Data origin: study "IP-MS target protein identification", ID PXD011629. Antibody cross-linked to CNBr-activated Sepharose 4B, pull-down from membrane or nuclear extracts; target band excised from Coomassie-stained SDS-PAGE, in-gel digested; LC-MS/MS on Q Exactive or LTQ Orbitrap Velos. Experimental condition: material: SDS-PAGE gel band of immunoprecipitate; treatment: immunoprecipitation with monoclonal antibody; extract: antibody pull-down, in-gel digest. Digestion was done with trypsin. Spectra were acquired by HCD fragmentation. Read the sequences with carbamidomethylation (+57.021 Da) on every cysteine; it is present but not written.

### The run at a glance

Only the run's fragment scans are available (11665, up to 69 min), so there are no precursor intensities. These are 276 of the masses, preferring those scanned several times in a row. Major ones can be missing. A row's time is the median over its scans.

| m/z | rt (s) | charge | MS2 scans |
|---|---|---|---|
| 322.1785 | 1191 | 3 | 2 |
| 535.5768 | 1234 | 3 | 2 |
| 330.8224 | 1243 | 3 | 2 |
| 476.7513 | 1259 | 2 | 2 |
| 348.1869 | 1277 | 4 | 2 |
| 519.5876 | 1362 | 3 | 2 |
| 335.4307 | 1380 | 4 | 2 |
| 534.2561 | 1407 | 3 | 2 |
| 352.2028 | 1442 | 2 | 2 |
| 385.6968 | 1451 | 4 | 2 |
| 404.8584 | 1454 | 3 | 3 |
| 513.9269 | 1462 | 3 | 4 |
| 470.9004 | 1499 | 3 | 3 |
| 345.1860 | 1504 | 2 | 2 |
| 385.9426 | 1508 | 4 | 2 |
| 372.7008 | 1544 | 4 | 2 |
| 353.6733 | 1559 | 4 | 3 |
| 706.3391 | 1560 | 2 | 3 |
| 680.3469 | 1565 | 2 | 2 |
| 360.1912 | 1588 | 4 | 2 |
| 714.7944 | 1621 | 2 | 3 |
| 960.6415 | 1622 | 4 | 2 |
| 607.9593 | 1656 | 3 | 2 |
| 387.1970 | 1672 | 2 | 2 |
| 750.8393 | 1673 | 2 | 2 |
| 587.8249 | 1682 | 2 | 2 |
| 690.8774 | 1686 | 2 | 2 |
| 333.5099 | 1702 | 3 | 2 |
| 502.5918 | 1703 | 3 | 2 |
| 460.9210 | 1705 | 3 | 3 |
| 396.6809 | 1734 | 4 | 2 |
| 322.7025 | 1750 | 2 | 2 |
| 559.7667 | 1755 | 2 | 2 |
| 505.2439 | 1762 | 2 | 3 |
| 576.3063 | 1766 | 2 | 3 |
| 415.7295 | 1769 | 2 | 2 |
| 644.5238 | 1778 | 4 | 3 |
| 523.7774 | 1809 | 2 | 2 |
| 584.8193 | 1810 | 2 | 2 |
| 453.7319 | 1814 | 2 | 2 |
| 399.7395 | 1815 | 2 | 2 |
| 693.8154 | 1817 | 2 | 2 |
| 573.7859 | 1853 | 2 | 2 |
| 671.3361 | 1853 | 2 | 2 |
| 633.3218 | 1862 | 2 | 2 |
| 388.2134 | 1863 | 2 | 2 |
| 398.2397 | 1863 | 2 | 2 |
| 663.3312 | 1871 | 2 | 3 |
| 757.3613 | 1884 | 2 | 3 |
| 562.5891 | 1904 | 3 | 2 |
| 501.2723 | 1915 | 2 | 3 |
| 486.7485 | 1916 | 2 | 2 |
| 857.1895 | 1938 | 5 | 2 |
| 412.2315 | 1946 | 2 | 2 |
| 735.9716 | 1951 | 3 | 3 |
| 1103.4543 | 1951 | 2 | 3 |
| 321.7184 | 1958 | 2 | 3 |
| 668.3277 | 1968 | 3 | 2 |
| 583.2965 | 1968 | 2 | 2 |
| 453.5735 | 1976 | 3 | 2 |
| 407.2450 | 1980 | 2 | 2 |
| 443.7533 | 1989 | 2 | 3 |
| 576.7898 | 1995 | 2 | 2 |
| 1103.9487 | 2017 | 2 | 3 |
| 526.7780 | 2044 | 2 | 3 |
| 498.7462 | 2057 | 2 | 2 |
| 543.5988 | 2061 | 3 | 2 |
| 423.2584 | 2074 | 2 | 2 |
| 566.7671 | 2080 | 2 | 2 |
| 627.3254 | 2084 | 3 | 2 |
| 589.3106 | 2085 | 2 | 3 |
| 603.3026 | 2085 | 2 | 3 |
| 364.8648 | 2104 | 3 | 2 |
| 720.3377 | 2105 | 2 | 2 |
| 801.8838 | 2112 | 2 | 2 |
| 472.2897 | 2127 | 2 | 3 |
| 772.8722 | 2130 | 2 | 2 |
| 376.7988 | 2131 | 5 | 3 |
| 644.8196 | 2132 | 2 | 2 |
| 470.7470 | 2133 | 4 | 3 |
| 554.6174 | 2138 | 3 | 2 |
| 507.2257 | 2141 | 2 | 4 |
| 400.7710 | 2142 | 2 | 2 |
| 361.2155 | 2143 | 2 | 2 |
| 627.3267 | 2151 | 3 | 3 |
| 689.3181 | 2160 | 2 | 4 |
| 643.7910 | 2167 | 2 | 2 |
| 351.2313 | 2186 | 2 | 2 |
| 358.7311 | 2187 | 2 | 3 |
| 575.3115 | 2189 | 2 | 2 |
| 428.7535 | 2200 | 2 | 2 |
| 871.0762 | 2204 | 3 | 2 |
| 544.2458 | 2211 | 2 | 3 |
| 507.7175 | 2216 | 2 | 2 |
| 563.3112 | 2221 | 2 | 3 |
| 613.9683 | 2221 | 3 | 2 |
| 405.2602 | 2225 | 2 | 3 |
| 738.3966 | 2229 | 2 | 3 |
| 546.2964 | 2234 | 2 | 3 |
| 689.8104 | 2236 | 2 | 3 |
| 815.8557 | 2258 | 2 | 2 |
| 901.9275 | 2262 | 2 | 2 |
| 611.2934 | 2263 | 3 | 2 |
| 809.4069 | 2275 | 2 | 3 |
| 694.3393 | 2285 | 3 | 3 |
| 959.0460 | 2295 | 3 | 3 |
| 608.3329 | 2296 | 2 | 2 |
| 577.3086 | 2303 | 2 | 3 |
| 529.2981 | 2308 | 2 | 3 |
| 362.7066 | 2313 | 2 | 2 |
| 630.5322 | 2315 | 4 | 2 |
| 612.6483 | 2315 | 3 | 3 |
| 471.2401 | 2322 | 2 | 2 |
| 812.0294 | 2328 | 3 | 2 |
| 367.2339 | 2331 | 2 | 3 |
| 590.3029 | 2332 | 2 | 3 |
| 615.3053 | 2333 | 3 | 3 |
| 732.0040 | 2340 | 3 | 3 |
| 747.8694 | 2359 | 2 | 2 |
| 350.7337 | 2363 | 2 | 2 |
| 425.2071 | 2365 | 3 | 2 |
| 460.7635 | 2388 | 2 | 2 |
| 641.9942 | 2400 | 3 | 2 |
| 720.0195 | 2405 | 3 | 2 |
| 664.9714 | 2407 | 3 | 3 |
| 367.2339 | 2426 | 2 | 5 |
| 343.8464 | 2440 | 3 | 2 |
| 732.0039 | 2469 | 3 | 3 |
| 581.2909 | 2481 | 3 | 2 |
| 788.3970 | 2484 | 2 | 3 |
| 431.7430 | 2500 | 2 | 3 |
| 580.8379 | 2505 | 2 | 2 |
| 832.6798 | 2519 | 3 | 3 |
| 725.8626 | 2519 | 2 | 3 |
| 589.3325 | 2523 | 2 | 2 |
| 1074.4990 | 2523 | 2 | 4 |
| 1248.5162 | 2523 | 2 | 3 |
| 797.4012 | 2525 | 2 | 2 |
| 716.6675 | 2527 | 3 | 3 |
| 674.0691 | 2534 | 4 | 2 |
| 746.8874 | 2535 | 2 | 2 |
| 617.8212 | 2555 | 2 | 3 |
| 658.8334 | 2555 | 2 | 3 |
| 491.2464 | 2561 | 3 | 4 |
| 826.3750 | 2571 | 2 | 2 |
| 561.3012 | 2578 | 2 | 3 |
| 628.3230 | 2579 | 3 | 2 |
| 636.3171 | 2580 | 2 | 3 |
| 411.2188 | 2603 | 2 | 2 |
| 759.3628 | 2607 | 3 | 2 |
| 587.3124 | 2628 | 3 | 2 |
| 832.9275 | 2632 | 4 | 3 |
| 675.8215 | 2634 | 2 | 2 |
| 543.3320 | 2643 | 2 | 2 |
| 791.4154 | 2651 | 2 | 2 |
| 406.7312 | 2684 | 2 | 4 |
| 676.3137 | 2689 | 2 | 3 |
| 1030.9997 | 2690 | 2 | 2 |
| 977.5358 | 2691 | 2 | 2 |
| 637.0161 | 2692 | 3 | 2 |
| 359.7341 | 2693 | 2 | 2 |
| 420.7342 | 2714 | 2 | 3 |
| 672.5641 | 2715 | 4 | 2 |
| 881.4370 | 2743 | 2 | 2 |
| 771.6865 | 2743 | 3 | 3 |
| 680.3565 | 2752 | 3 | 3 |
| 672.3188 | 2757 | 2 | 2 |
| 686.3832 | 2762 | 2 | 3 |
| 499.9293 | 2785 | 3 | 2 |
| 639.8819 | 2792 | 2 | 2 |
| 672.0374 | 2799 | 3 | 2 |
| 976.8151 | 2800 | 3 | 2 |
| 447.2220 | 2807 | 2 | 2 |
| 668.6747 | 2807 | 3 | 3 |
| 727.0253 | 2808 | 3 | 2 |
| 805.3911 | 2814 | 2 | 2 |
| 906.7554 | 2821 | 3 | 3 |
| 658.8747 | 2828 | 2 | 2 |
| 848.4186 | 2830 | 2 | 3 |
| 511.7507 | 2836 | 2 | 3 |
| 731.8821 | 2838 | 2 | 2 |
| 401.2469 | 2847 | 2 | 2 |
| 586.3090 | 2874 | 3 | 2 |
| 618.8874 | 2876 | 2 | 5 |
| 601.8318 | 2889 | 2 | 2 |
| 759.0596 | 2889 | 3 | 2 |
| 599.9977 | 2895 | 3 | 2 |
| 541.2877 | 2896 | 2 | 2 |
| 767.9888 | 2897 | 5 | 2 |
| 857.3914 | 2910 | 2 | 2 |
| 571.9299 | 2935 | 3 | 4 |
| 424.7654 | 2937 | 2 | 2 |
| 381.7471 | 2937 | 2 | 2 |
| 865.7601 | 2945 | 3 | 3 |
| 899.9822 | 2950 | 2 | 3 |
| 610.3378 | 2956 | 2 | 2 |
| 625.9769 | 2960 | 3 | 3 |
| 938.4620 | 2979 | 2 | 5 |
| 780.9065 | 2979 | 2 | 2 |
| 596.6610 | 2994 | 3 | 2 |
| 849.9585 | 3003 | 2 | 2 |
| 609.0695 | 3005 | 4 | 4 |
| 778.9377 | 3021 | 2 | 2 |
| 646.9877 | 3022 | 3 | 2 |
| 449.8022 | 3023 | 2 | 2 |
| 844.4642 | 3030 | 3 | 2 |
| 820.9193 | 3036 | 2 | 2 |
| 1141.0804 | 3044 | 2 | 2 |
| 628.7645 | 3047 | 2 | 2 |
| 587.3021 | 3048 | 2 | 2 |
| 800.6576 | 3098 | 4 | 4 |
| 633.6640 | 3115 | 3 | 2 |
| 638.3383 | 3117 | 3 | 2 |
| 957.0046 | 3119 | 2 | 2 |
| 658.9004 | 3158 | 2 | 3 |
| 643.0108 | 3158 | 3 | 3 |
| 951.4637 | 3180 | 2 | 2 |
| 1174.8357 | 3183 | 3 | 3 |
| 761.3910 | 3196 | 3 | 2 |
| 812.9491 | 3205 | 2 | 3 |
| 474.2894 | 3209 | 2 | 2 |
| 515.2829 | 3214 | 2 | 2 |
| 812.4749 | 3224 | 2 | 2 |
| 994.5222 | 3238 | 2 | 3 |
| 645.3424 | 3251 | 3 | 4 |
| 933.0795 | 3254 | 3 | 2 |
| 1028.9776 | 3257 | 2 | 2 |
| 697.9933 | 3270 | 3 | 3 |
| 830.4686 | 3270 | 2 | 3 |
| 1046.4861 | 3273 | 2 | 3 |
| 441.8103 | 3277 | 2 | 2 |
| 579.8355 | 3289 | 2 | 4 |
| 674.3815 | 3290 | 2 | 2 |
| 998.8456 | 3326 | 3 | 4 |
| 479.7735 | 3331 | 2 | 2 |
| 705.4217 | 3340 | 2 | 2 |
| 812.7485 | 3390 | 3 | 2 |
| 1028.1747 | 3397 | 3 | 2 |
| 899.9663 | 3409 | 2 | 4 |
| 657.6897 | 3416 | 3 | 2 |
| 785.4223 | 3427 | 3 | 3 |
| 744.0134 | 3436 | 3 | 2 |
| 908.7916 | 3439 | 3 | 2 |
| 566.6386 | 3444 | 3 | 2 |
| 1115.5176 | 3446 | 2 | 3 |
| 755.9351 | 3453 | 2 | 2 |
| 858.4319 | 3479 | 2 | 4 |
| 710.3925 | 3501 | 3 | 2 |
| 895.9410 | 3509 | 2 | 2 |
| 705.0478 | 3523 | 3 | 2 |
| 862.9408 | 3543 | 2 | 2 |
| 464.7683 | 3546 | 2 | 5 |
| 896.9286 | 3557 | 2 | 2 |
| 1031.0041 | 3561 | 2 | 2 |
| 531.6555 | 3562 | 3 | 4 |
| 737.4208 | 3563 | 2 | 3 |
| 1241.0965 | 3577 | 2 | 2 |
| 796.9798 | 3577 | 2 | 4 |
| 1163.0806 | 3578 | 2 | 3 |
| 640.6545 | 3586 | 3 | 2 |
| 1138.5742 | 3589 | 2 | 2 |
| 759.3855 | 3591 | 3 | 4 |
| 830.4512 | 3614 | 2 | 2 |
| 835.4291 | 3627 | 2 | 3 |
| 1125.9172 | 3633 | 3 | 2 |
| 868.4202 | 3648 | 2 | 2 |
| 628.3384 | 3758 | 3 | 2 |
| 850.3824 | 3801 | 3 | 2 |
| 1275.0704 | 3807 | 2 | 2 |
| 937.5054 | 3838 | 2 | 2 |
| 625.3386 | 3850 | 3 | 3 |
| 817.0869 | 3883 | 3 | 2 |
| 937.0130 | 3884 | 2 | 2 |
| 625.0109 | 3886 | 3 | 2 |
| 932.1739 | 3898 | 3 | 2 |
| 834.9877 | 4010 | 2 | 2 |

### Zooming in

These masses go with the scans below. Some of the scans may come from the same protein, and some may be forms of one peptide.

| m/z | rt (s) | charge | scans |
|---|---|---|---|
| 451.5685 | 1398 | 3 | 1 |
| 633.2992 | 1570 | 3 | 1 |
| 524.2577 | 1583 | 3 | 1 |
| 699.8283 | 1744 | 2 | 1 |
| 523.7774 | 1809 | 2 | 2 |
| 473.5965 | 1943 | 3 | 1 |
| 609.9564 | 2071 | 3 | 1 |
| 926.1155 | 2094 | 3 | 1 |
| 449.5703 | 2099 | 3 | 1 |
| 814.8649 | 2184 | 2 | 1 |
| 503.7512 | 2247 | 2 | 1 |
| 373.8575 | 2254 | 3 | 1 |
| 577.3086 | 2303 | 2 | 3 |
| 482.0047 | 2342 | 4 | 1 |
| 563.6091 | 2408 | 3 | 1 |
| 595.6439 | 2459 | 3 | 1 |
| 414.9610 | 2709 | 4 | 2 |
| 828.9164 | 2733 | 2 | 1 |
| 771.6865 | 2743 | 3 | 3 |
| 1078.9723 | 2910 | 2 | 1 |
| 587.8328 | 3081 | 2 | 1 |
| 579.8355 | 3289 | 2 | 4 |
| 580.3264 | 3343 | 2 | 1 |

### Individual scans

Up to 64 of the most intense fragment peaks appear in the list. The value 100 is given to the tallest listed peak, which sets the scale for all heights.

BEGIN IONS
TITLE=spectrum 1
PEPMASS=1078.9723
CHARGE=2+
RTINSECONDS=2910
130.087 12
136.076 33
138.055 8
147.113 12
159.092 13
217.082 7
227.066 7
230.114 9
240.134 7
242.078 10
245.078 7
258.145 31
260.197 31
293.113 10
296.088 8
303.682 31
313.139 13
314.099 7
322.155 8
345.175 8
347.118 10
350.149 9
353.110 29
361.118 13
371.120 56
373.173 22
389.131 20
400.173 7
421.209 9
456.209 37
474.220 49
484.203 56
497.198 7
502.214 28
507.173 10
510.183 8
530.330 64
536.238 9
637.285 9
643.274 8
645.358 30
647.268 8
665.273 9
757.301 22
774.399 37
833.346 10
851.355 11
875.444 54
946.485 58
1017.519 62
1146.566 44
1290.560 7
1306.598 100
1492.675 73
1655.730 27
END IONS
Assigned peaks: 147.113 -> y1; 260.197 -> y2; 530.330 -> y5; 645.358 -> y6; 774.399 -> y7; 875.444 -> y8; 946.485 -> y9; 1017.519 -> y10; 1146.566 -> y11; 1306.598 -> y12; 1492.675 -> y13; 1655.730 -> y14; 245.078 -> b2; 389.131 -> b4; 502.214 -> b5; 665.273 -> b6; 851.355 -> b7; 130.087 -> y1-NH3; 227.066 -> b2-H2O; 314.099 -> b3-H2O; 371.120 -> b4-H2O; 484.203 -> b5-H2O; 647.268 -> b6-H2O; 833.346 -> b7-H2O; 217.082 -> a2; 474.220 -> a5; 637.285 -> a6; 240.134 -> internal SGL-H2O; 258.145 -> internal SGL; 322.155 -> internal YW-CO; 347.118 -> internal WC; 350.149 -> internal YW; 361.118 -> internal CEA; 373.173 -> internal DSGL; 421.209 -> internal SGLY; 510.183 -> internal YWC; 136.076 -> Y immonium; 159.092 -> W immonium
Leading candidate: EDSGLYWCEAATEDGNVLK (almost certain, 99%)

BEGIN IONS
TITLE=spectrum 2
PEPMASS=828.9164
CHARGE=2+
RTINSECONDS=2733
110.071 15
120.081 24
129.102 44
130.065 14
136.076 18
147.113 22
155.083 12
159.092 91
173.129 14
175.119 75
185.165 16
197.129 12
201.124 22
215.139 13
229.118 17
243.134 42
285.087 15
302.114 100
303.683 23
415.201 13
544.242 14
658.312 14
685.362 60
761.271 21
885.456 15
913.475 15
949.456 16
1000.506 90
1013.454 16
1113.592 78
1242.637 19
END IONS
Assigned peaks: 147.113 -> y1; 685.362 -> y6; 913.475 -> y8; 1000.506 -> y9; 1113.592 -> y10; 1242.637 -> y11; 302.114 -> b2; 415.201 -> b3; 544.242 -> b4; 129.102 -> y1-H2O; 173.129 -> internal IS-CO; 201.124 -> internal IS; 215.139 -> internal LE-CO; 229.118 -> internal DL; 243.134 -> internal LE; 110.071 -> H immonium; 159.092 -> W immonium
Leading candidate: WDLEISLDSGHEKK (almost certain, 99%)

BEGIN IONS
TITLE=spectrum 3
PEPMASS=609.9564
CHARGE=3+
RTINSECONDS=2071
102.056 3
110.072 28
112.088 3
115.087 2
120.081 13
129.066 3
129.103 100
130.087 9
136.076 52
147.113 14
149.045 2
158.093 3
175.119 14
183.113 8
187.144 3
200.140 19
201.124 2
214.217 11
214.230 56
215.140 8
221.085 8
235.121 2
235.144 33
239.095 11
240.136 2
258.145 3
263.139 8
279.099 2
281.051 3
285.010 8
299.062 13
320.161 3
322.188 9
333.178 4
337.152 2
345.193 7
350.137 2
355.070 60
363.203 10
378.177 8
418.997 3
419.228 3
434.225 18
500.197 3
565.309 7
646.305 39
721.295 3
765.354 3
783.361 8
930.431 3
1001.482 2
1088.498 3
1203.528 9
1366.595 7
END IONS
Assigned peaks: 147.113 -> y1; 333.178 -> y3; 434.225 -> y4; 646.305 -> y6; 783.361 -> y7; 930.431 -> y8; 1088.498 -> y10; 1203.528 -> y11; 1366.595 -> y12; 200.140 -> b2; 363.203 -> b3; 129.103 -> y1-H2O; 130.087 -> y1-NH3; 258.145 -> y2-H2O; 765.354 -> y7-H2O; 183.113 -> b2-NH3; 345.193 -> b3-H2O; 500.197 -> internal PDTGE; 102.056 -> E immonium; 110.072 -> H immonium; 120.081 -> F immonium; 136.076 -> Y immonium
Leading candidate: AKYVYDSAFHPDTGEK (almost certain, 99%)

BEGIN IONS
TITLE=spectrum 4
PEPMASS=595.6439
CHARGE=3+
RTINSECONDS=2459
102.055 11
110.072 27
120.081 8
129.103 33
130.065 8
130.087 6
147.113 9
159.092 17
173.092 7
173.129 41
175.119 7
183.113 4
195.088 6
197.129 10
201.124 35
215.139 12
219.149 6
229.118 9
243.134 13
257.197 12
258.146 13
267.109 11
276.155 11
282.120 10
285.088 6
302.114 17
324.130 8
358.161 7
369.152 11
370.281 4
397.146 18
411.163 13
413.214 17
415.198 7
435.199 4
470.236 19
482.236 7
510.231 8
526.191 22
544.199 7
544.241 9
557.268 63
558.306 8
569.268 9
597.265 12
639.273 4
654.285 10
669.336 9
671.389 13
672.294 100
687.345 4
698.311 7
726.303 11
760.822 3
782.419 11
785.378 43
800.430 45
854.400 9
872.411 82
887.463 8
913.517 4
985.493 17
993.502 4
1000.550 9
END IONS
Assigned peaks: 147.113 -> y1; 276.155 -> y2; 413.214 -> y3; 470.236 -> y4; 557.268 -> y5; 672.294 -> y6; 785.378 -> y7; 872.411 -> y8; 985.493 -> y9; 257.197 -> b2; 129.103 -> b2 2+; 558.306 -> b4; 671.389 -> b5; 800.430 -> b6; 913.517 -> b7; 1000.550 -> b8; 130.087 -> y1-NH3; 258.146 -> y2-H2O; 654.285 -> y6-H2O; 854.400 -> y8-H2O; 782.419 -> b6-H2O; 173.129 -> internal IS-CO; 183.113 -> internal IS-H2O; 195.088 -> internal GH; 201.124 -> internal IS; 215.139 -> internal LE-CO; 229.118 -> internal DL; 243.134 -> internal LE; 267.109 -> internal HE; 282.120 -> internal SGH; 302.114 -> internal WD; 324.130 -> internal GHE; 358.161 -> internal DLE; 397.146 -> internal DSGH; 411.163 -> internal SGHE; 415.198 -> internal WDL; 544.241 -> internal WDLE; 102.055 -> E immonium; 110.072 -> H immonium; 159.092 -> W immonium
Leading candidate: KKWDLEISLDSGHEK (almost certain, 99%)

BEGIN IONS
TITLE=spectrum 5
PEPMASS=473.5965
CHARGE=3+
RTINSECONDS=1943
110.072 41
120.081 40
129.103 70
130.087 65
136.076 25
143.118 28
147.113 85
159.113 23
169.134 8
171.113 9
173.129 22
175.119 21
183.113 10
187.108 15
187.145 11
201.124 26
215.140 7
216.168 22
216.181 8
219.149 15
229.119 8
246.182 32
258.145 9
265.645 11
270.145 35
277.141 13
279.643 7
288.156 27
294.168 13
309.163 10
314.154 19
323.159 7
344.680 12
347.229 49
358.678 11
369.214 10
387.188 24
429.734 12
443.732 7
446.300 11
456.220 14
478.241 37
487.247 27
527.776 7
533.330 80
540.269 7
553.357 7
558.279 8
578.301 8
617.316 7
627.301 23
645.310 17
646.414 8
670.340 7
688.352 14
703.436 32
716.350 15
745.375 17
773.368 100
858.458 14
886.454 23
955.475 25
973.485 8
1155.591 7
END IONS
Assigned peaks: 147.113 -> y1; 246.182 -> y2; 347.229 -> y3; 446.300 -> y4; 533.330 -> y5; 646.414 -> y6; 703.436 -> y7; 294.168 -> b2; 229.119 -> b3 2+; 558.279 -> b4; 279.643 -> b4 2+; 645.310 -> b5; 323.159 -> b5 2+; 716.350 -> b6; 358.678 -> b6 2+; 773.368 -> b7; 387.188 -> b7 2+; 886.454 -> b8; 443.732 -> b8 2+; 973.485 -> b9; 487.247 -> b9 2+; 129.103 -> y1-H2O; 130.087 -> y1-NH3; 215.140 -> y4-NH3 2+; 277.141 -> b2-NH3; 540.269 -> b4-H2O; 627.301 -> b5-H2O; 314.154 -> b5-H2O 2+; 955.475 -> b9-H2O; 478.241 -> b9-H2O 2+; 527.776 -> b10-H2O 2+; 1155.591 -> b11-H2O; 578.301 -> b11-H2O 2+; 617.316 -> a5; 688.352 -> a6; 745.375 -> a7; 858.458 -> a8; 143.118 -> internal GI-CO; 159.113 -> internal SV-CO; 171.113 -> internal GI; 173.129 -> internal IS-CO; 183.113 -> internal IS-H2O; 187.108 -> internal SV; 201.124 -> internal IS; 258.145 -> internal GIS; 270.145 -> internal SVT-H2O; 288.156 -> internal SVT; 110.072 -> H immonium; 136.076 -> Y immonium
Leading candidate: HRYTSAGISVTVK (almost certain, 99%)

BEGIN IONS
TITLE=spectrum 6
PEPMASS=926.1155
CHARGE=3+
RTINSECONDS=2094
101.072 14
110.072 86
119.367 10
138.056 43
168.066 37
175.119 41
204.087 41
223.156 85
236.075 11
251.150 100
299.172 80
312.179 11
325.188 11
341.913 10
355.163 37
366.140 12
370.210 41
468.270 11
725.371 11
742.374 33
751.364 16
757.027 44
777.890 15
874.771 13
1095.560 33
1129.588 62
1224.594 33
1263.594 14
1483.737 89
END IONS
Assigned peaks: 175.119 -> y1; 312.179 -> y2; 468.270 -> y4; 725.371 -> y6; 1095.560 -> y9; 1224.594 -> y10; 1263.594 -> y20 2+; 251.150 -> b2; 751.364 -> b6; 223.156 -> a2; 370.210 -> internal QLQ; 101.072 -> Q immonium; 110.072 -> H immonium
Leading candidate: HLEEELKCQEQKEEQLQEGVHR (highly likely, 90%)

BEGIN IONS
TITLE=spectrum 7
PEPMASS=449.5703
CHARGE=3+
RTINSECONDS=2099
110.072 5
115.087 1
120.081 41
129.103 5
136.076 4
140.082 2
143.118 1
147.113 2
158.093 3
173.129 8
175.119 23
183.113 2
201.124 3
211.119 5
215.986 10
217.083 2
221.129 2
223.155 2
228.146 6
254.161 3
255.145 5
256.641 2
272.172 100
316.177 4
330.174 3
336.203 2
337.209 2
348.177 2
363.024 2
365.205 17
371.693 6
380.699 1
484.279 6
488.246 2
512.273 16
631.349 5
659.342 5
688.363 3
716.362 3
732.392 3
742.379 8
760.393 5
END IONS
Assigned peaks: 175.119 -> y1; 272.172 -> y2; 488.246 -> y4; 688.363 -> y6; 228.146 -> b2; 365.205 -> b3; 512.273 -> b4; 256.641 -> b4 2+; 659.342 -> b5; 330.174 -> b5 2+; 760.393 -> b6; 380.699 -> b6 2+; 158.093 -> y1-NH3; 254.161 -> y2-H2O; 255.145 -> y2-NH3; 211.119 -> b2-NH3; 348.177 -> b3-NH3; 742.379 -> b6-H2O; 371.693 -> b6-H2O 2+; 337.209 -> a3; 484.279 -> a4; 631.349 -> a5; 732.392 -> a6; 173.129 -> internal TV-CO; 183.113 -> internal TV-H2O; 201.124 -> internal TV; 217.083 -> internal TD; 110.072 -> H immonium; 120.081 -> F immonium
Leading candidate: ARHFFTVTDPR (almost certain, 99%)

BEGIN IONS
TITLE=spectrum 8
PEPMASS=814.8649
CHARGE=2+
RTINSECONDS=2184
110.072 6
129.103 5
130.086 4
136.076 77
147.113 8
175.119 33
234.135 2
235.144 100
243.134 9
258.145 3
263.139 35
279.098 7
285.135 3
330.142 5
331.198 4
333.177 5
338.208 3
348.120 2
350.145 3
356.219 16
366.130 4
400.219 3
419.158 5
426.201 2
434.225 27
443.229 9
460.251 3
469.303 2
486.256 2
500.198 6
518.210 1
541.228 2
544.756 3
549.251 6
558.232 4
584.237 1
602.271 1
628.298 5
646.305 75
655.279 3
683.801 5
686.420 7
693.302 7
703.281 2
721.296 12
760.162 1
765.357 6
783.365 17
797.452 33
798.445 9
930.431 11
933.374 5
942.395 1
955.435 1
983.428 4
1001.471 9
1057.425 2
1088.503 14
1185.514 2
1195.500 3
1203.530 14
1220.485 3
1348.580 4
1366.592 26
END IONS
Relative to scan 3, the neutral mass is about 199.13 Da lighter. Recurring here: scan 3's y3, y4, y6, y7, y8, y10, y11 and y12.
Assigned peaks: 147.113 -> y1; 333.177 -> y3; 434.225 -> y4; 549.251 -> y5; 646.305 -> y6; 783.365 -> y7; 930.431 -> y8; 1001.471 -> y9; 1088.503 -> y10; 544.756 -> y10 2+; 1203.530 -> y11; 602.271 -> y11 2+; 1366.592 -> y12; 683.801 -> y12 2+; 263.139 -> b2; 426.201 -> b3; 541.228 -> b4; 983.428 -> b8; 1195.500 -> b10; 129.103 -> y1-H2O; 130.086 -> y1-NH3; 258.145 -> y2-H2O; 628.298 -> y6-H2O; 765.357 -> y7-H2O; 1185.514 -> y11-H2O; 1348.580 -> y12-H2O; 235.144 -> a2; 955.435 -> a8; 279.098 -> internal YD; 285.135 -> internal FH; 348.120 -> internal YDS-H2O; 350.145 -> internal HPD; 366.130 -> internal YDS; 500.198 -> internal PDTGE; 110.072 -> H immonium; 136.076 -> Y immonium
Leading candidate: YVYDSAFHPDTGEK (almost certain, 99%)

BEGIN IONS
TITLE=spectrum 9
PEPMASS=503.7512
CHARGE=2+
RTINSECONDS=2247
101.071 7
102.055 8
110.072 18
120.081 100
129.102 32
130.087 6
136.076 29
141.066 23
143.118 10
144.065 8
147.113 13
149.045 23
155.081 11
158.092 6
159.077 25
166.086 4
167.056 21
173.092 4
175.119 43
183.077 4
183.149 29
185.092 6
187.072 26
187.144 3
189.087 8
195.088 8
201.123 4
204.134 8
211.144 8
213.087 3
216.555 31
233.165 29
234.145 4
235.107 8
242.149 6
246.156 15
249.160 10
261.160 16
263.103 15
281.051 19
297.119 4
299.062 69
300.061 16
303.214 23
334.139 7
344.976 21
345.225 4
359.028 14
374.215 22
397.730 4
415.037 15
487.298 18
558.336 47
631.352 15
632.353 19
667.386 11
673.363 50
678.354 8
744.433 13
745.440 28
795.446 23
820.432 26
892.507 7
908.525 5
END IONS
Assigned peaks: 175.119 -> y1; 246.156 -> y2; 374.215 -> y3; 487.298 -> y4; 558.336 -> y5; 673.363 -> y6; 820.432 -> y7; 187.072 -> b2; 334.139 -> b3; 158.092 -> y1-NH3; 159.077 -> a2; 101.071 -> Q immonium; 102.055 -> E immonium; 120.081 -> F immonium
Leading candidate: GEFDALQAR (almost certain, 99%)

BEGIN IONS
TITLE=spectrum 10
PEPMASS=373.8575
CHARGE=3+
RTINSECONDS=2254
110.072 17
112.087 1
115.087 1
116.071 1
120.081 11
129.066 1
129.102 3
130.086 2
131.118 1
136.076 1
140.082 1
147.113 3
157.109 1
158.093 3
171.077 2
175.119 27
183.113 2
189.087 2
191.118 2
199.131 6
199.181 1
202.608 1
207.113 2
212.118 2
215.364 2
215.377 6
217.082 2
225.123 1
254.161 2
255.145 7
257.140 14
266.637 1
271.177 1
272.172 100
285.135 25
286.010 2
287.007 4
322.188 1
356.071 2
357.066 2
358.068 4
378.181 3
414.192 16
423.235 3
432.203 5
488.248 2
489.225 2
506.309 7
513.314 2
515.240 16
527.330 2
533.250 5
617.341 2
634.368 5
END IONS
Relative to scan 7, the neutral mass is about 227.14 Da lighter. The peaks in common include that scan's y1, y2 and y4. Moved by the same mass: that scan's b4 to 285.135 (b2 here), b5 to 432.203 (b3 here), b6 to 533.250 (b4 here).
Assigned peaks: 175.119 -> y1; 272.172 -> y2; 488.248 -> y4; 285.135 -> b2; 432.203 -> b3; 533.250 -> b4; 157.109 -> y1-H2O; 158.093 -> y1-NH3; 254.161 -> y2-H2O; 255.145 -> y2-NH3; 414.192 -> b3-H2O; 515.240 -> b4-H2O; 257.140 -> a2; 189.087 -> internal TD-CO; 217.082 -> internal TD; 110.072 -> H immonium; 112.087 -> R-NH3 immonium; 120.081 -> F immonium
Leading candidate: HFFTVTDPR (almost certain, 99%)

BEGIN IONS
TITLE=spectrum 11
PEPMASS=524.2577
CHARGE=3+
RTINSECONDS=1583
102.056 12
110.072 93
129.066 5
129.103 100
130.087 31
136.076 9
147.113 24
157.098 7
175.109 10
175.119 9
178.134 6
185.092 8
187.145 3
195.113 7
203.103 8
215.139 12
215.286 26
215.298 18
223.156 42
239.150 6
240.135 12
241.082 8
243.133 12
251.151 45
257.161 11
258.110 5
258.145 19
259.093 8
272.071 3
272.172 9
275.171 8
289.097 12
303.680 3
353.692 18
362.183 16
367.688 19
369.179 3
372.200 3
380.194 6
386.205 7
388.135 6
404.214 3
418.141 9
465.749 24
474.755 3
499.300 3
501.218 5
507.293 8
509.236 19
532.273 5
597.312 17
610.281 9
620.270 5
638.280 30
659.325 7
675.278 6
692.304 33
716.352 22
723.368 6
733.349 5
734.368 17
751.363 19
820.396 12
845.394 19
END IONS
Assigned peaks: 147.113 -> y1; 275.171 -> y2; 404.214 -> y3; 532.273 -> y4; 692.304 -> y5; 820.396 -> y6; 251.151 -> b2; 380.194 -> b3; 509.236 -> b4; 638.280 -> b5; 751.363 -> b6; 129.103 -> y1-H2O; 130.087 -> y1-NH3; 257.161 -> y2-H2O; 258.145 -> y2-NH3; 386.205 -> y3-H2O; 675.278 -> y5-NH3; 362.183 -> b3-H2O; 620.270 -> b5-H2O; 733.349 -> b6-H2O; 223.156 -> a2; 610.281 -> a5; 723.368 -> a6; 215.139 -> internal LE-CO; 241.082 -> internal EE-H2O; 243.133 -> internal LE; 258.110 -> internal QE; 259.093 -> internal EE; 289.097 -> internal CQ; 388.135 -> internal EEE; 418.141 -> internal CQE; 501.218 -> internal LEEE; 102.056 -> E immonium; 110.072 -> H immonium
Leading candidate: HLEEELKCQEQK (almost certain, 99%)

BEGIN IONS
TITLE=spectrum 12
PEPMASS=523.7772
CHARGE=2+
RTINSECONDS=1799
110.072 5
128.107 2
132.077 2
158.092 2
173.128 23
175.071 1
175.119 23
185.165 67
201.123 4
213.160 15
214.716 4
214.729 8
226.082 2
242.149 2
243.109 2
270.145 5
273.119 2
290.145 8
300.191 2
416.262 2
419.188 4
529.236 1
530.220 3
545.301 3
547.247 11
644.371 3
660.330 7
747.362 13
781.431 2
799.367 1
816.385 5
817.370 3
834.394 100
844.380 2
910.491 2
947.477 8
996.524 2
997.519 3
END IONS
Assigned peaks: 175.119 -> y1; 290.145 -> y2; 419.188 -> y3; 547.247 -> y4; 660.330 -> y5; 747.362 -> y6; 834.394 -> y7; 947.477 -> y8; 213.160 -> b2; 300.191 -> b3; 158.092 -> y1-NH3; 273.119 -> y2-NH3; 529.236 -> y4-H2O; 530.220 -> y4-NH3; 816.385 -> y7-H2O; 817.370 -> y7-NH3; 185.165 -> a2; 175.071 -> internal SS; 242.149 -> internal LQ
Leading candidate: VISSLQEDR (almost certain, 99%)
Another precursor seems to contribute: SINQQSGAHVELQR, 3+, precursor 522.94. Ions: 201.123 -> b2; 416.262 -> y3; 545.301 -> y4; 644.371 -> y5; 781.431 -> y6; 996.524 -> y9

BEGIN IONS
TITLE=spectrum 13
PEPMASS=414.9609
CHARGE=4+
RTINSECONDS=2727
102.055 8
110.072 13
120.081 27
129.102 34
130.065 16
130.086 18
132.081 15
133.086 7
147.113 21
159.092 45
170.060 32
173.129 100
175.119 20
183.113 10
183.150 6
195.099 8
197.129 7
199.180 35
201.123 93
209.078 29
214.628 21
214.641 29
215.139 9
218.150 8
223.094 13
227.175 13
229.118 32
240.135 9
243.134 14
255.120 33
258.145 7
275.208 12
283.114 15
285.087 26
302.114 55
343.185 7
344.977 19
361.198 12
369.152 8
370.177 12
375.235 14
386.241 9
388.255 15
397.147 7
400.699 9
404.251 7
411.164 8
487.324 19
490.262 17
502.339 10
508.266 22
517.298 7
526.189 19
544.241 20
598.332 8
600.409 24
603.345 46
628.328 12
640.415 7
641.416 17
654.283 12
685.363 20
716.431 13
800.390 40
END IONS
The same neutral mass as scan 2, in a different charge state and at about the same time. Shared peaks include scan 2's b2, b4, y1 and y6.
Assigned peaks: 147.113 -> y1; 275.208 -> y2; 404.251 -> y3; 598.332 -> y5; 685.363 -> y6; 343.185 -> y6 2+; 800.390 -> y7; 400.699 -> y7 2+; 302.114 -> b2; 544.241 -> b4; 129.102 -> y1-H2O; 130.086 -> y1-NH3; 386.241 -> y3-H2O; 397.147 -> internal DSGH; 411.164 -> internal SGHE; 102.055 -> E immonium; 110.072 -> H immonium; 159.092 -> W immonium
Leading candidate: WDLEISLDSGHEKK (almost certain, 99%)

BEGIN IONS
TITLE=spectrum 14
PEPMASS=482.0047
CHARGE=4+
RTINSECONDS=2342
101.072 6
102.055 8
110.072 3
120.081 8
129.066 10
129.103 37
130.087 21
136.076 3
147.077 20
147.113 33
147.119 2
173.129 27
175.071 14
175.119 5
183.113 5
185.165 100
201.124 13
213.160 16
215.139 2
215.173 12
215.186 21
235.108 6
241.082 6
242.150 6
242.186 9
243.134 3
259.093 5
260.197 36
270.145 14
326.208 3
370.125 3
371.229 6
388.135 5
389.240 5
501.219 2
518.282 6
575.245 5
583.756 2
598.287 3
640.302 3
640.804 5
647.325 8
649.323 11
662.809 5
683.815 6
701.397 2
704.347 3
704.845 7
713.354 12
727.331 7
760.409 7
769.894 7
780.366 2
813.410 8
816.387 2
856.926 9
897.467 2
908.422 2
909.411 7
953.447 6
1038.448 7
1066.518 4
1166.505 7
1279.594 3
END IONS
Assigned peaks: 147.113 -> y1; 260.197 -> y2; 389.240 -> y3; 518.282 -> y4; 647.325 -> y5; 760.409 -> y6; 897.467 -> y7; 649.323 -> y10 2+; 713.354 -> y11 2+; 769.894 -> y12 2+; 813.410 -> y13 2+; 856.926 -> y14 2+; 213.160 -> b2; 129.103 -> y1-H2O; 130.087 -> y1-NH3; 242.186 -> y2-H2O; 371.229 -> y3-H2O; 640.804 -> y10-NH3 2+; 704.347 -> y11-H2O 2+; 704.845 -> y11-NH3 2+; 185.165 -> a2; 147.077 -> internal SS-CO; 173.129 -> internal IS-CO; 175.071 -> internal SS; 183.113 -> internal IS-H2O; 201.124 -> internal IS; 215.139 -> internal LE-CO; 241.082 -> internal EE-H2O; 242.150 -> internal LQ; 243.134 -> internal LE; 259.093 -> internal EE; 370.125 -> internal EEE-H2O; 388.135 -> internal EEE; 501.219 -> internal LEEE; 101.072 -> Q immonium; 102.055 -> E immonium; 110.072 -> H immonium
Leading candidate: VISSLQEDRHLEEELK (almost certain, 99%)

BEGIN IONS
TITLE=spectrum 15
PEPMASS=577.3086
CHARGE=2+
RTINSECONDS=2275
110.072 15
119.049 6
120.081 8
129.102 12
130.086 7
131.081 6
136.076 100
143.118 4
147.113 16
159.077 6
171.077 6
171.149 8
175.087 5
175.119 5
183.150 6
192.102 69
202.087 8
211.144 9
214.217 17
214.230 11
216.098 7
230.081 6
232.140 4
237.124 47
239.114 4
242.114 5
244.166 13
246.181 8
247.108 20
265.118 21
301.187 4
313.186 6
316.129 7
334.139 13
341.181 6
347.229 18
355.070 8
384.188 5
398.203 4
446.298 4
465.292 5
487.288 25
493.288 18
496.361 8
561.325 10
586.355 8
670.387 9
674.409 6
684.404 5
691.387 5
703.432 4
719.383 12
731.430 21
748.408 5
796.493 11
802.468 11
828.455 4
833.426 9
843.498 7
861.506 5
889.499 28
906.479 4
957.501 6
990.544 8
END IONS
Relative to scan 5, the neutral mass is about 265.17 Da lighter. Recurring here: that scan's y1, y2, y3 and y4.
Assigned peaks: 147.113 -> y1; 246.181 -> y2; 347.229 -> y3; 446.298 -> y4; 561.325 -> y5; 674.409 -> y6; 731.430 -> y7; 802.468 -> y8; 889.499 -> y9; 990.544 -> y10; 265.118 -> b2; 129.102 -> y1-H2O; 130.086 -> y1-NH3; 247.108 -> b2-H2O; 334.139 -> b3-H2O; 237.124 -> a2; 131.081 -> internal SA-CO; 159.077 -> internal SA; 216.098 -> internal SAG; 136.076 -> Y immonium
Leading candidate: YTSAGIS[Formyl]VTVK (highly likely, 90%)

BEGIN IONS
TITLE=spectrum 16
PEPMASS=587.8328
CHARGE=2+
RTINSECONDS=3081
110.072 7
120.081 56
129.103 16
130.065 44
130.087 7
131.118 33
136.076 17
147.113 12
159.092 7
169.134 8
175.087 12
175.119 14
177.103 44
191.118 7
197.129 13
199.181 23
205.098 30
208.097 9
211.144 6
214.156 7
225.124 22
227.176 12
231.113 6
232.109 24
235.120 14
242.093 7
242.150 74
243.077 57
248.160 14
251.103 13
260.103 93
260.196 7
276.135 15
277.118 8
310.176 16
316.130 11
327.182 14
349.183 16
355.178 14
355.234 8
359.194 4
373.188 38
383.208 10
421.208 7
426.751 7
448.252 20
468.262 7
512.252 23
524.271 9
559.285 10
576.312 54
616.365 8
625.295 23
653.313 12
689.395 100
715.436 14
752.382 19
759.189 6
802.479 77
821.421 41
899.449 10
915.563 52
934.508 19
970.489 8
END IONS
Assigned peaks: 175.119 -> y1; 349.183 -> y3; 448.252 -> y4; 576.312 -> y5; 689.395 -> y6; 802.479 -> y7; 915.563 -> y8; 260.103 -> b2; 373.188 -> b3; 559.285 -> y5-NH3; 242.093 -> b2-H2O; 355.178 -> b3-H2O; 468.262 -> b4-H2O; 232.109 -> a2; 355.234 -> internal LLQ; 159.092 -> W immonium
Leading candidate: GW[Oxidation]LLLQVSSR (more likely than not, 75%)

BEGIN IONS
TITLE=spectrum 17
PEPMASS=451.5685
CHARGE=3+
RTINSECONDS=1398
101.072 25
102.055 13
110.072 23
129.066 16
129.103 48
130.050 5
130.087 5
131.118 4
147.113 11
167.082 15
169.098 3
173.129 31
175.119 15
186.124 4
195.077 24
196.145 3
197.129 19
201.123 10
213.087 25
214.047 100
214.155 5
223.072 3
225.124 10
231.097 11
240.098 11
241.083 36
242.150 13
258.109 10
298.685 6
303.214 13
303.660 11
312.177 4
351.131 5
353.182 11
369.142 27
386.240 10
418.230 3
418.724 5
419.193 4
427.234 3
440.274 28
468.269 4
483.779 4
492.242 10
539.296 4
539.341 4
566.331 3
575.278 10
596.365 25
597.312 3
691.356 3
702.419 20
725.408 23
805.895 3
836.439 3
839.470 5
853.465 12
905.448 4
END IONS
Assigned peaks: 147.113 -> y1; 303.214 -> y2; 440.274 -> y3; 539.341 -> y4; 596.365 -> y5; 298.685 -> y5 2+; 725.408 -> y6; 853.465 -> y7; 427.234 -> y7 2+; 483.779 -> y8 2+; 129.103 -> y1-H2O; 130.087 -> y1-NH3; 836.439 -> y7-NH3; 418.230 -> y7-H2O 2+; 418.724 -> y7-NH3 2+; 539.296 -> y9-NH3 2+; 241.083 -> b2-H2O; 369.142 -> b3-H2O; 102.055 -> a1; 231.097 -> a2; 101.072 -> Q immonium; 110.072 -> H immonium
Leading candidate: EEQLQEGVHRK (highly likely, 95%)

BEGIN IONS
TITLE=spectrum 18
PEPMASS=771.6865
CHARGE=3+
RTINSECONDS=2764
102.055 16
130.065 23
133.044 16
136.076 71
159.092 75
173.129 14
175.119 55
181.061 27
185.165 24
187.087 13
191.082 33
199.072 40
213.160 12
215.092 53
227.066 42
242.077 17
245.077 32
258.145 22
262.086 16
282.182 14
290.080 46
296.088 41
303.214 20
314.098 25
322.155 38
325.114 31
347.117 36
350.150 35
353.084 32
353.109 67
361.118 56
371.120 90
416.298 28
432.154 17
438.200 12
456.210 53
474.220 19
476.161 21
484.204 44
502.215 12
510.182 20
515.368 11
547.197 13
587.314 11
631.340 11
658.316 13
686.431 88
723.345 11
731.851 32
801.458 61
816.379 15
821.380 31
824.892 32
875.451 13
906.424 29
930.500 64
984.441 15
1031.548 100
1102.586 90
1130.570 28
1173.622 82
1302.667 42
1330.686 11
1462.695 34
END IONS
Relative to scan 1, the neutral mass is about 156.11 Da heavier. The peaks in common include that scan's b2 and b5. Shifted by that mass: that scan's y1 to 303.214 (y2 here), y2 to 416.298 (y3 here), y5 to 686.431 (y6 here), y6 to 801.458 (y7 here), y7 to 930.500 (y8 here).
Assigned peaks: 175.119 -> y1; 303.214 -> y2; 416.298 -> y3; 515.368 -> y4; 686.431 -> y6; 801.458 -> y7; 930.500 -> y8; 1031.548 -> y9; 1102.586 -> y10; 1173.622 -> y11; 587.314 -> y11 2+; 1302.667 -> y12; 1462.695 -> y13; 731.851 -> y13 2+; 824.892 -> y14 2+; 906.424 -> y15 2+; 245.077 -> b2; 502.215 -> b5; 723.345 -> y13-NH3 2+; 816.379 -> y14-NH3 2+; 227.066 -> b2-H2O; 314.098 -> b3-H2O; 371.120 -> b4-H2O; 484.204 -> b5-H2O; 102.055 -> a1; 474.220 -> a5; 185.165 -> internal VL-CO; 213.160 -> internal VL; 258.145 -> internal SGL; 262.086 -> internal CE-CO; 290.080 -> internal CE; 322.155 -> internal YW-CO; 347.117 -> internal WC; 350.150 -> internal YW; 361.118 -> internal CEA; 432.154 -> internal CEAA; 476.161 -> internal WCE; 510.182 -> internal YWC; 547.197 -> internal WCEA; 133.044 -> C(cam) immonium; 136.076 -> Y immonium; 159.092 -> W immonium
Leading candidate: EDSGLYWCEAATEDGNVLKR (almost certain, 99%)

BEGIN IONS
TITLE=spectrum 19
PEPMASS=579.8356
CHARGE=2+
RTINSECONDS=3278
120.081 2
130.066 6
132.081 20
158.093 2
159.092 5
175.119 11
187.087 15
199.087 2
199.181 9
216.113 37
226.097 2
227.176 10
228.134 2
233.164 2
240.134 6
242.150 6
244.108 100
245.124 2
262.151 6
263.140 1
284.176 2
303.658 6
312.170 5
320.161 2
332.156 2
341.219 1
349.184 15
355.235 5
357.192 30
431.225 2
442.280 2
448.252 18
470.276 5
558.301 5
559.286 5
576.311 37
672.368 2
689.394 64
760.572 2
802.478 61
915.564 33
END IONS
Assigned peaks: 175.119 -> y1; 262.151 -> y2; 349.184 -> y3; 448.252 -> y4; 576.311 -> y5; 689.394 -> y6; 802.478 -> y7; 915.564 -> y8; 244.108 -> b2; 357.192 -> b3; 470.276 -> b4; 158.093 -> y1-NH3; 245.124 -> y2-NH3; 332.156 -> y3-NH3; 431.225 -> y4-NH3; 558.301 -> y5-H2O; 559.286 -> y5-NH3; 672.368 -> y6-NH3; 226.097 -> b2-H2O; 216.113 -> a2; 442.280 -> a4; 199.181 -> internal LL-CO; 227.176 -> internal LL; 228.134 -> internal QV; 242.150 -> internal LQ; 341.219 -> internal LQV; 355.235 -> internal LLQ; 159.092 -> W immonium
Leading candidate: GWLLLQVSSR (almost certain, 99%)

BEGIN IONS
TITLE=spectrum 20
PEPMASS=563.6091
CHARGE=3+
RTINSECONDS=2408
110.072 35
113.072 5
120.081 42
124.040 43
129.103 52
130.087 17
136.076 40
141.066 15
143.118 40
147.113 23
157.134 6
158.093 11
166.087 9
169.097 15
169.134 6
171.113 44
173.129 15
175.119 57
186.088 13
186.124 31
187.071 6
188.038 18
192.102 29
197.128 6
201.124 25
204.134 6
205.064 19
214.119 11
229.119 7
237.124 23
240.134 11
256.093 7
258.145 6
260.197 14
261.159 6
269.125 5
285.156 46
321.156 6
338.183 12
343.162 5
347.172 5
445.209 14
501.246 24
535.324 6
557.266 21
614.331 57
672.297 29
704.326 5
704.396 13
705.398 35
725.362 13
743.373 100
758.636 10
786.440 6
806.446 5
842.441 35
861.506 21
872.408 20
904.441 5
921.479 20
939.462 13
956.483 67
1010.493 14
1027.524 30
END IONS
Assigned peaks: 147.113 -> y1; 557.266 -> y5; 672.297 -> y6; 872.408 -> y8; 347.172 -> b2; 704.326 -> b5; 904.441 -> b7; 129.103 -> y1-H2O; 130.087 -> y1-NH3; 258.145 -> y2-H2O; 110.072 -> H immonium
Leading candidate: KW[Dioxidation]DLEISLDSGHEK (less likely, 35%)

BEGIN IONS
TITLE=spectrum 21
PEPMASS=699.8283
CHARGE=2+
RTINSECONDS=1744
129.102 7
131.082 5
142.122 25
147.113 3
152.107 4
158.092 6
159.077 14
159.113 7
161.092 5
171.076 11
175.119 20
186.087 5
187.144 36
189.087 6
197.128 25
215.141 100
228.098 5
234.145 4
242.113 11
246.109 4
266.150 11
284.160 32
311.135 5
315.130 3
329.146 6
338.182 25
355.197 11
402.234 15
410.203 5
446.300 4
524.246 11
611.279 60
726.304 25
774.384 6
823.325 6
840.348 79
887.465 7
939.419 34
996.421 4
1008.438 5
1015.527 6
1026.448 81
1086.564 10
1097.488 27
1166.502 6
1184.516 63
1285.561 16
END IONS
Assigned peaks: 175.119 -> y1; 338.182 -> y2; 524.246 -> y4; 611.279 -> y5; 726.304 -> y6; 840.348 -> y7; 939.419 -> y8; 1026.448 -> y9; 1097.488 -> y10; 1184.516 -> y11; 1285.561 -> y12; 215.141 -> b2; 158.092 -> y1-NH3; 823.325 -> y7-NH3; 1008.438 -> y9-H2O; 1166.502 -> y11-H2O; 197.128 -> b2-H2O; 284.160 -> b3-H2O; 355.197 -> b4-H2O; 187.144 -> a2; 131.082 -> internal SA-CO; 159.077 -> internal SA; 161.092 -> internal TS-CO; 171.076 -> internal TS-H2O; 189.087 -> internal TS; 228.098 -> internal SAS-H2O; 246.109 -> internal SAS; 329.146 -> internal VND
Leading candidate: ITSASVNDSGEYR (almost certain, 99%)

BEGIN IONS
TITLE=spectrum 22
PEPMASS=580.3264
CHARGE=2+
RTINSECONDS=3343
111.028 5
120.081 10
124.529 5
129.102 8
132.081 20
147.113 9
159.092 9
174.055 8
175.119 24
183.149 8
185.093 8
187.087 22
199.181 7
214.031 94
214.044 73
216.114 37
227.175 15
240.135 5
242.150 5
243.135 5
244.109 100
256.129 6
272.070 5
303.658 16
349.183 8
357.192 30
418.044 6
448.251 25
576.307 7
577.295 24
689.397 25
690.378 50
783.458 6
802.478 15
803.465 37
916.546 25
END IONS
Against scan 19, this peptide measures about 0.98 Da heavier. Shared peaks include scan 19's b2, b3, y1, y3 and y4. Shifted by that mass: that scan's y5 to 577.295, y6 to 690.378, y7 to 803.465, y8 to 916.546.
Assigned peaks: 175.119 -> y1; 349.183 -> y3; 448.251 -> y4; 577.295 -> y5; 690.378 -> y6; 803.465 -> y7; 916.546 -> y8; 244.109 -> b2; 357.192 -> b3; 216.114 -> a2; 199.181 -> internal LL-CO; 227.175 -> internal LL; 243.135 -> internal LQ[Deamidated]; 159.092 -> W immonium
Leading candidate: GWLLLQ[Deamidated]VSSR (almost certain, 99%)

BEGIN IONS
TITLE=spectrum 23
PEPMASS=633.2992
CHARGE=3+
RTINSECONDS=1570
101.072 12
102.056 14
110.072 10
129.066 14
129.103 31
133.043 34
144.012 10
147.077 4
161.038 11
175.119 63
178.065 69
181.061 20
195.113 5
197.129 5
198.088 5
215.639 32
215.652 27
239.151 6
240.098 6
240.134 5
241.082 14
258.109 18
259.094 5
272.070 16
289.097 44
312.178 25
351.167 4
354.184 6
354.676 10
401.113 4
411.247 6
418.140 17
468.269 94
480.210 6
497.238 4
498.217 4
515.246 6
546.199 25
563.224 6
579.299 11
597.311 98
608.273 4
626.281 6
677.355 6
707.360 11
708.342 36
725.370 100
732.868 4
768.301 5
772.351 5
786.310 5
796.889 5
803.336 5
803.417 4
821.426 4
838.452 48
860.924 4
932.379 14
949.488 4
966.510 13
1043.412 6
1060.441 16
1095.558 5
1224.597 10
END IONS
Against scan 6, the neutral mass is about 878.45 Da lighter. Recurring here: that scan's y1, y2, y4, y6, y9 and y10.
Assigned peaks: 175.119 -> y1; 312.178 -> y2; 411.247 -> y3; 468.269 -> y4; 597.311 -> y5; 725.370 -> y6; 838.452 -> y7; 966.510 -> y8; 1095.558 -> y9; 1224.597 -> y10; 289.097 -> b2; 418.140 -> b3; 546.199 -> b4; 803.336 -> b6; 932.379 -> b7; 1060.441 -> b8; 579.299 -> y5-H2O; 707.360 -> y6-H2O; 708.342 -> y6-NH3; 354.184 -> y6-H2O 2+; 354.676 -> y6-NH3 2+; 821.426 -> y7-NH3; 949.488 -> y8-NH3; 796.889 -> y13-NH3 2+; 860.924 -> y14-NH3 2+; 272.070 -> b2-NH3; 401.113 -> b3-NH3; 786.310 -> b6-NH3; 1043.412 -> b8-NH3; 133.043 -> a1; 240.098 -> internal QE-H2O; 241.082 -> internal EE-H2O; 258.109 -> internal QE; 259.094 -> internal EE; 515.246 -> internal EQKE; 101.072 -> Q immonium; 102.056 -> E immonium; 110.072 -> H immonium
Leading candidate: CQEQKEEQLQEGVHR (almost certain, 99%)

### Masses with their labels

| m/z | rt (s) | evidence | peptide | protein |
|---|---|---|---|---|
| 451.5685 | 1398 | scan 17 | EEQLQEGVHRK | FCGR1A (or a close relative) |
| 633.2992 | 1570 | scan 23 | CQEQKEEQLQEGVHR | FCGR1A (or a close relative) |
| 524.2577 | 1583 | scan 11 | HLEEELKCQEQK | FCGR1A (or a close relative) |
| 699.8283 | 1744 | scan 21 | ITSASVNDSGEYR | FCGR1A (or a close relative) |
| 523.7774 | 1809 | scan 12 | VISSLQEDR | FCGR1A (or a close relative) |
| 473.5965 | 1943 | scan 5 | HRYTSAGISVTVK | FCGR1A |
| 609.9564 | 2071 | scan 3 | AKYVYDSAFHPDTGEK | SFXN3 |
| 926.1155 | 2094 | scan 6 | HLEEELKCQEQKEEQLQEGVHR | FCGR1A (or a close relative) |
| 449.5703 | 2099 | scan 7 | ARHFFTVTDPR | SFXN3 |
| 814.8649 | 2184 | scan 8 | YVYDSAFHPDTGEK | SFXN3 |
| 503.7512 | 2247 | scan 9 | GEFDALQAR | ERMP1 |
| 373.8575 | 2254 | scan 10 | HFFTVTDPR | SFXN3 (or a close relative) |
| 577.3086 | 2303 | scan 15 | YTSAGIS[Formyl]VTVK | FCGR1A |
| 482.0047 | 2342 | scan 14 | VISSLQEDRHLEEELK | FCGR1A (or a close relative) |
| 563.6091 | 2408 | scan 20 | KW[Dioxidation]DLEISLDSGHEK (only a guess) | FCGR1A, if the peptide is right |
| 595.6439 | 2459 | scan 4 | KKWDLEISLDSGHEK | FCGR1A |
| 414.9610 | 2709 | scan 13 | WDLEISLDSGHEKK | FCGR1A |
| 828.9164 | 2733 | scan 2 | WDLEISLDSGHEKK | FCGR1A |
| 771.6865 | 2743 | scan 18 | EDSGLYWCEAATEDGNVLKR | FCGR1A |
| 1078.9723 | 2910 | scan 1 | EDSGLYWCEAATEDGNVLK | FCGR1A |
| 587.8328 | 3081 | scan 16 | GW[Oxidation]LLLQVSSR (uncertain) | FCGR1A (or a close relative), if the peptide is right |
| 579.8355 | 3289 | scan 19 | GWLLLQVSSR | FCGR1A (or a close relative) |
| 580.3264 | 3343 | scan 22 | GWLLLQ[Deamidated]VSSR | FCGR1A (or a close relative) |

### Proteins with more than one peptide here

- Scans 1, 2, 4, 5, 6, 11, 12, 13, 14, 15, 17, 18, 19, 21, 22 and 23: 14 peptides of High affinity immunoglobulin gamma Fc receptor I (FCGR1A, P12314, Homo sapiens). These scans cover residues 72-84, 103-112, 174-186, 253-272 and 321-368 of its 374 residues. 8 of the peptides could also come from a close relative. Scans 16 and 20 may belong here too.
- Scans 3, 7, 8 and 10: 4 peptides of Sideroflexin-3 (SFXN3, Q9BWM7, Homo sapiens). These scans cover residues 24-34 and 70-85 of its 321 residues. 1 of the peptides could also come from a close relative.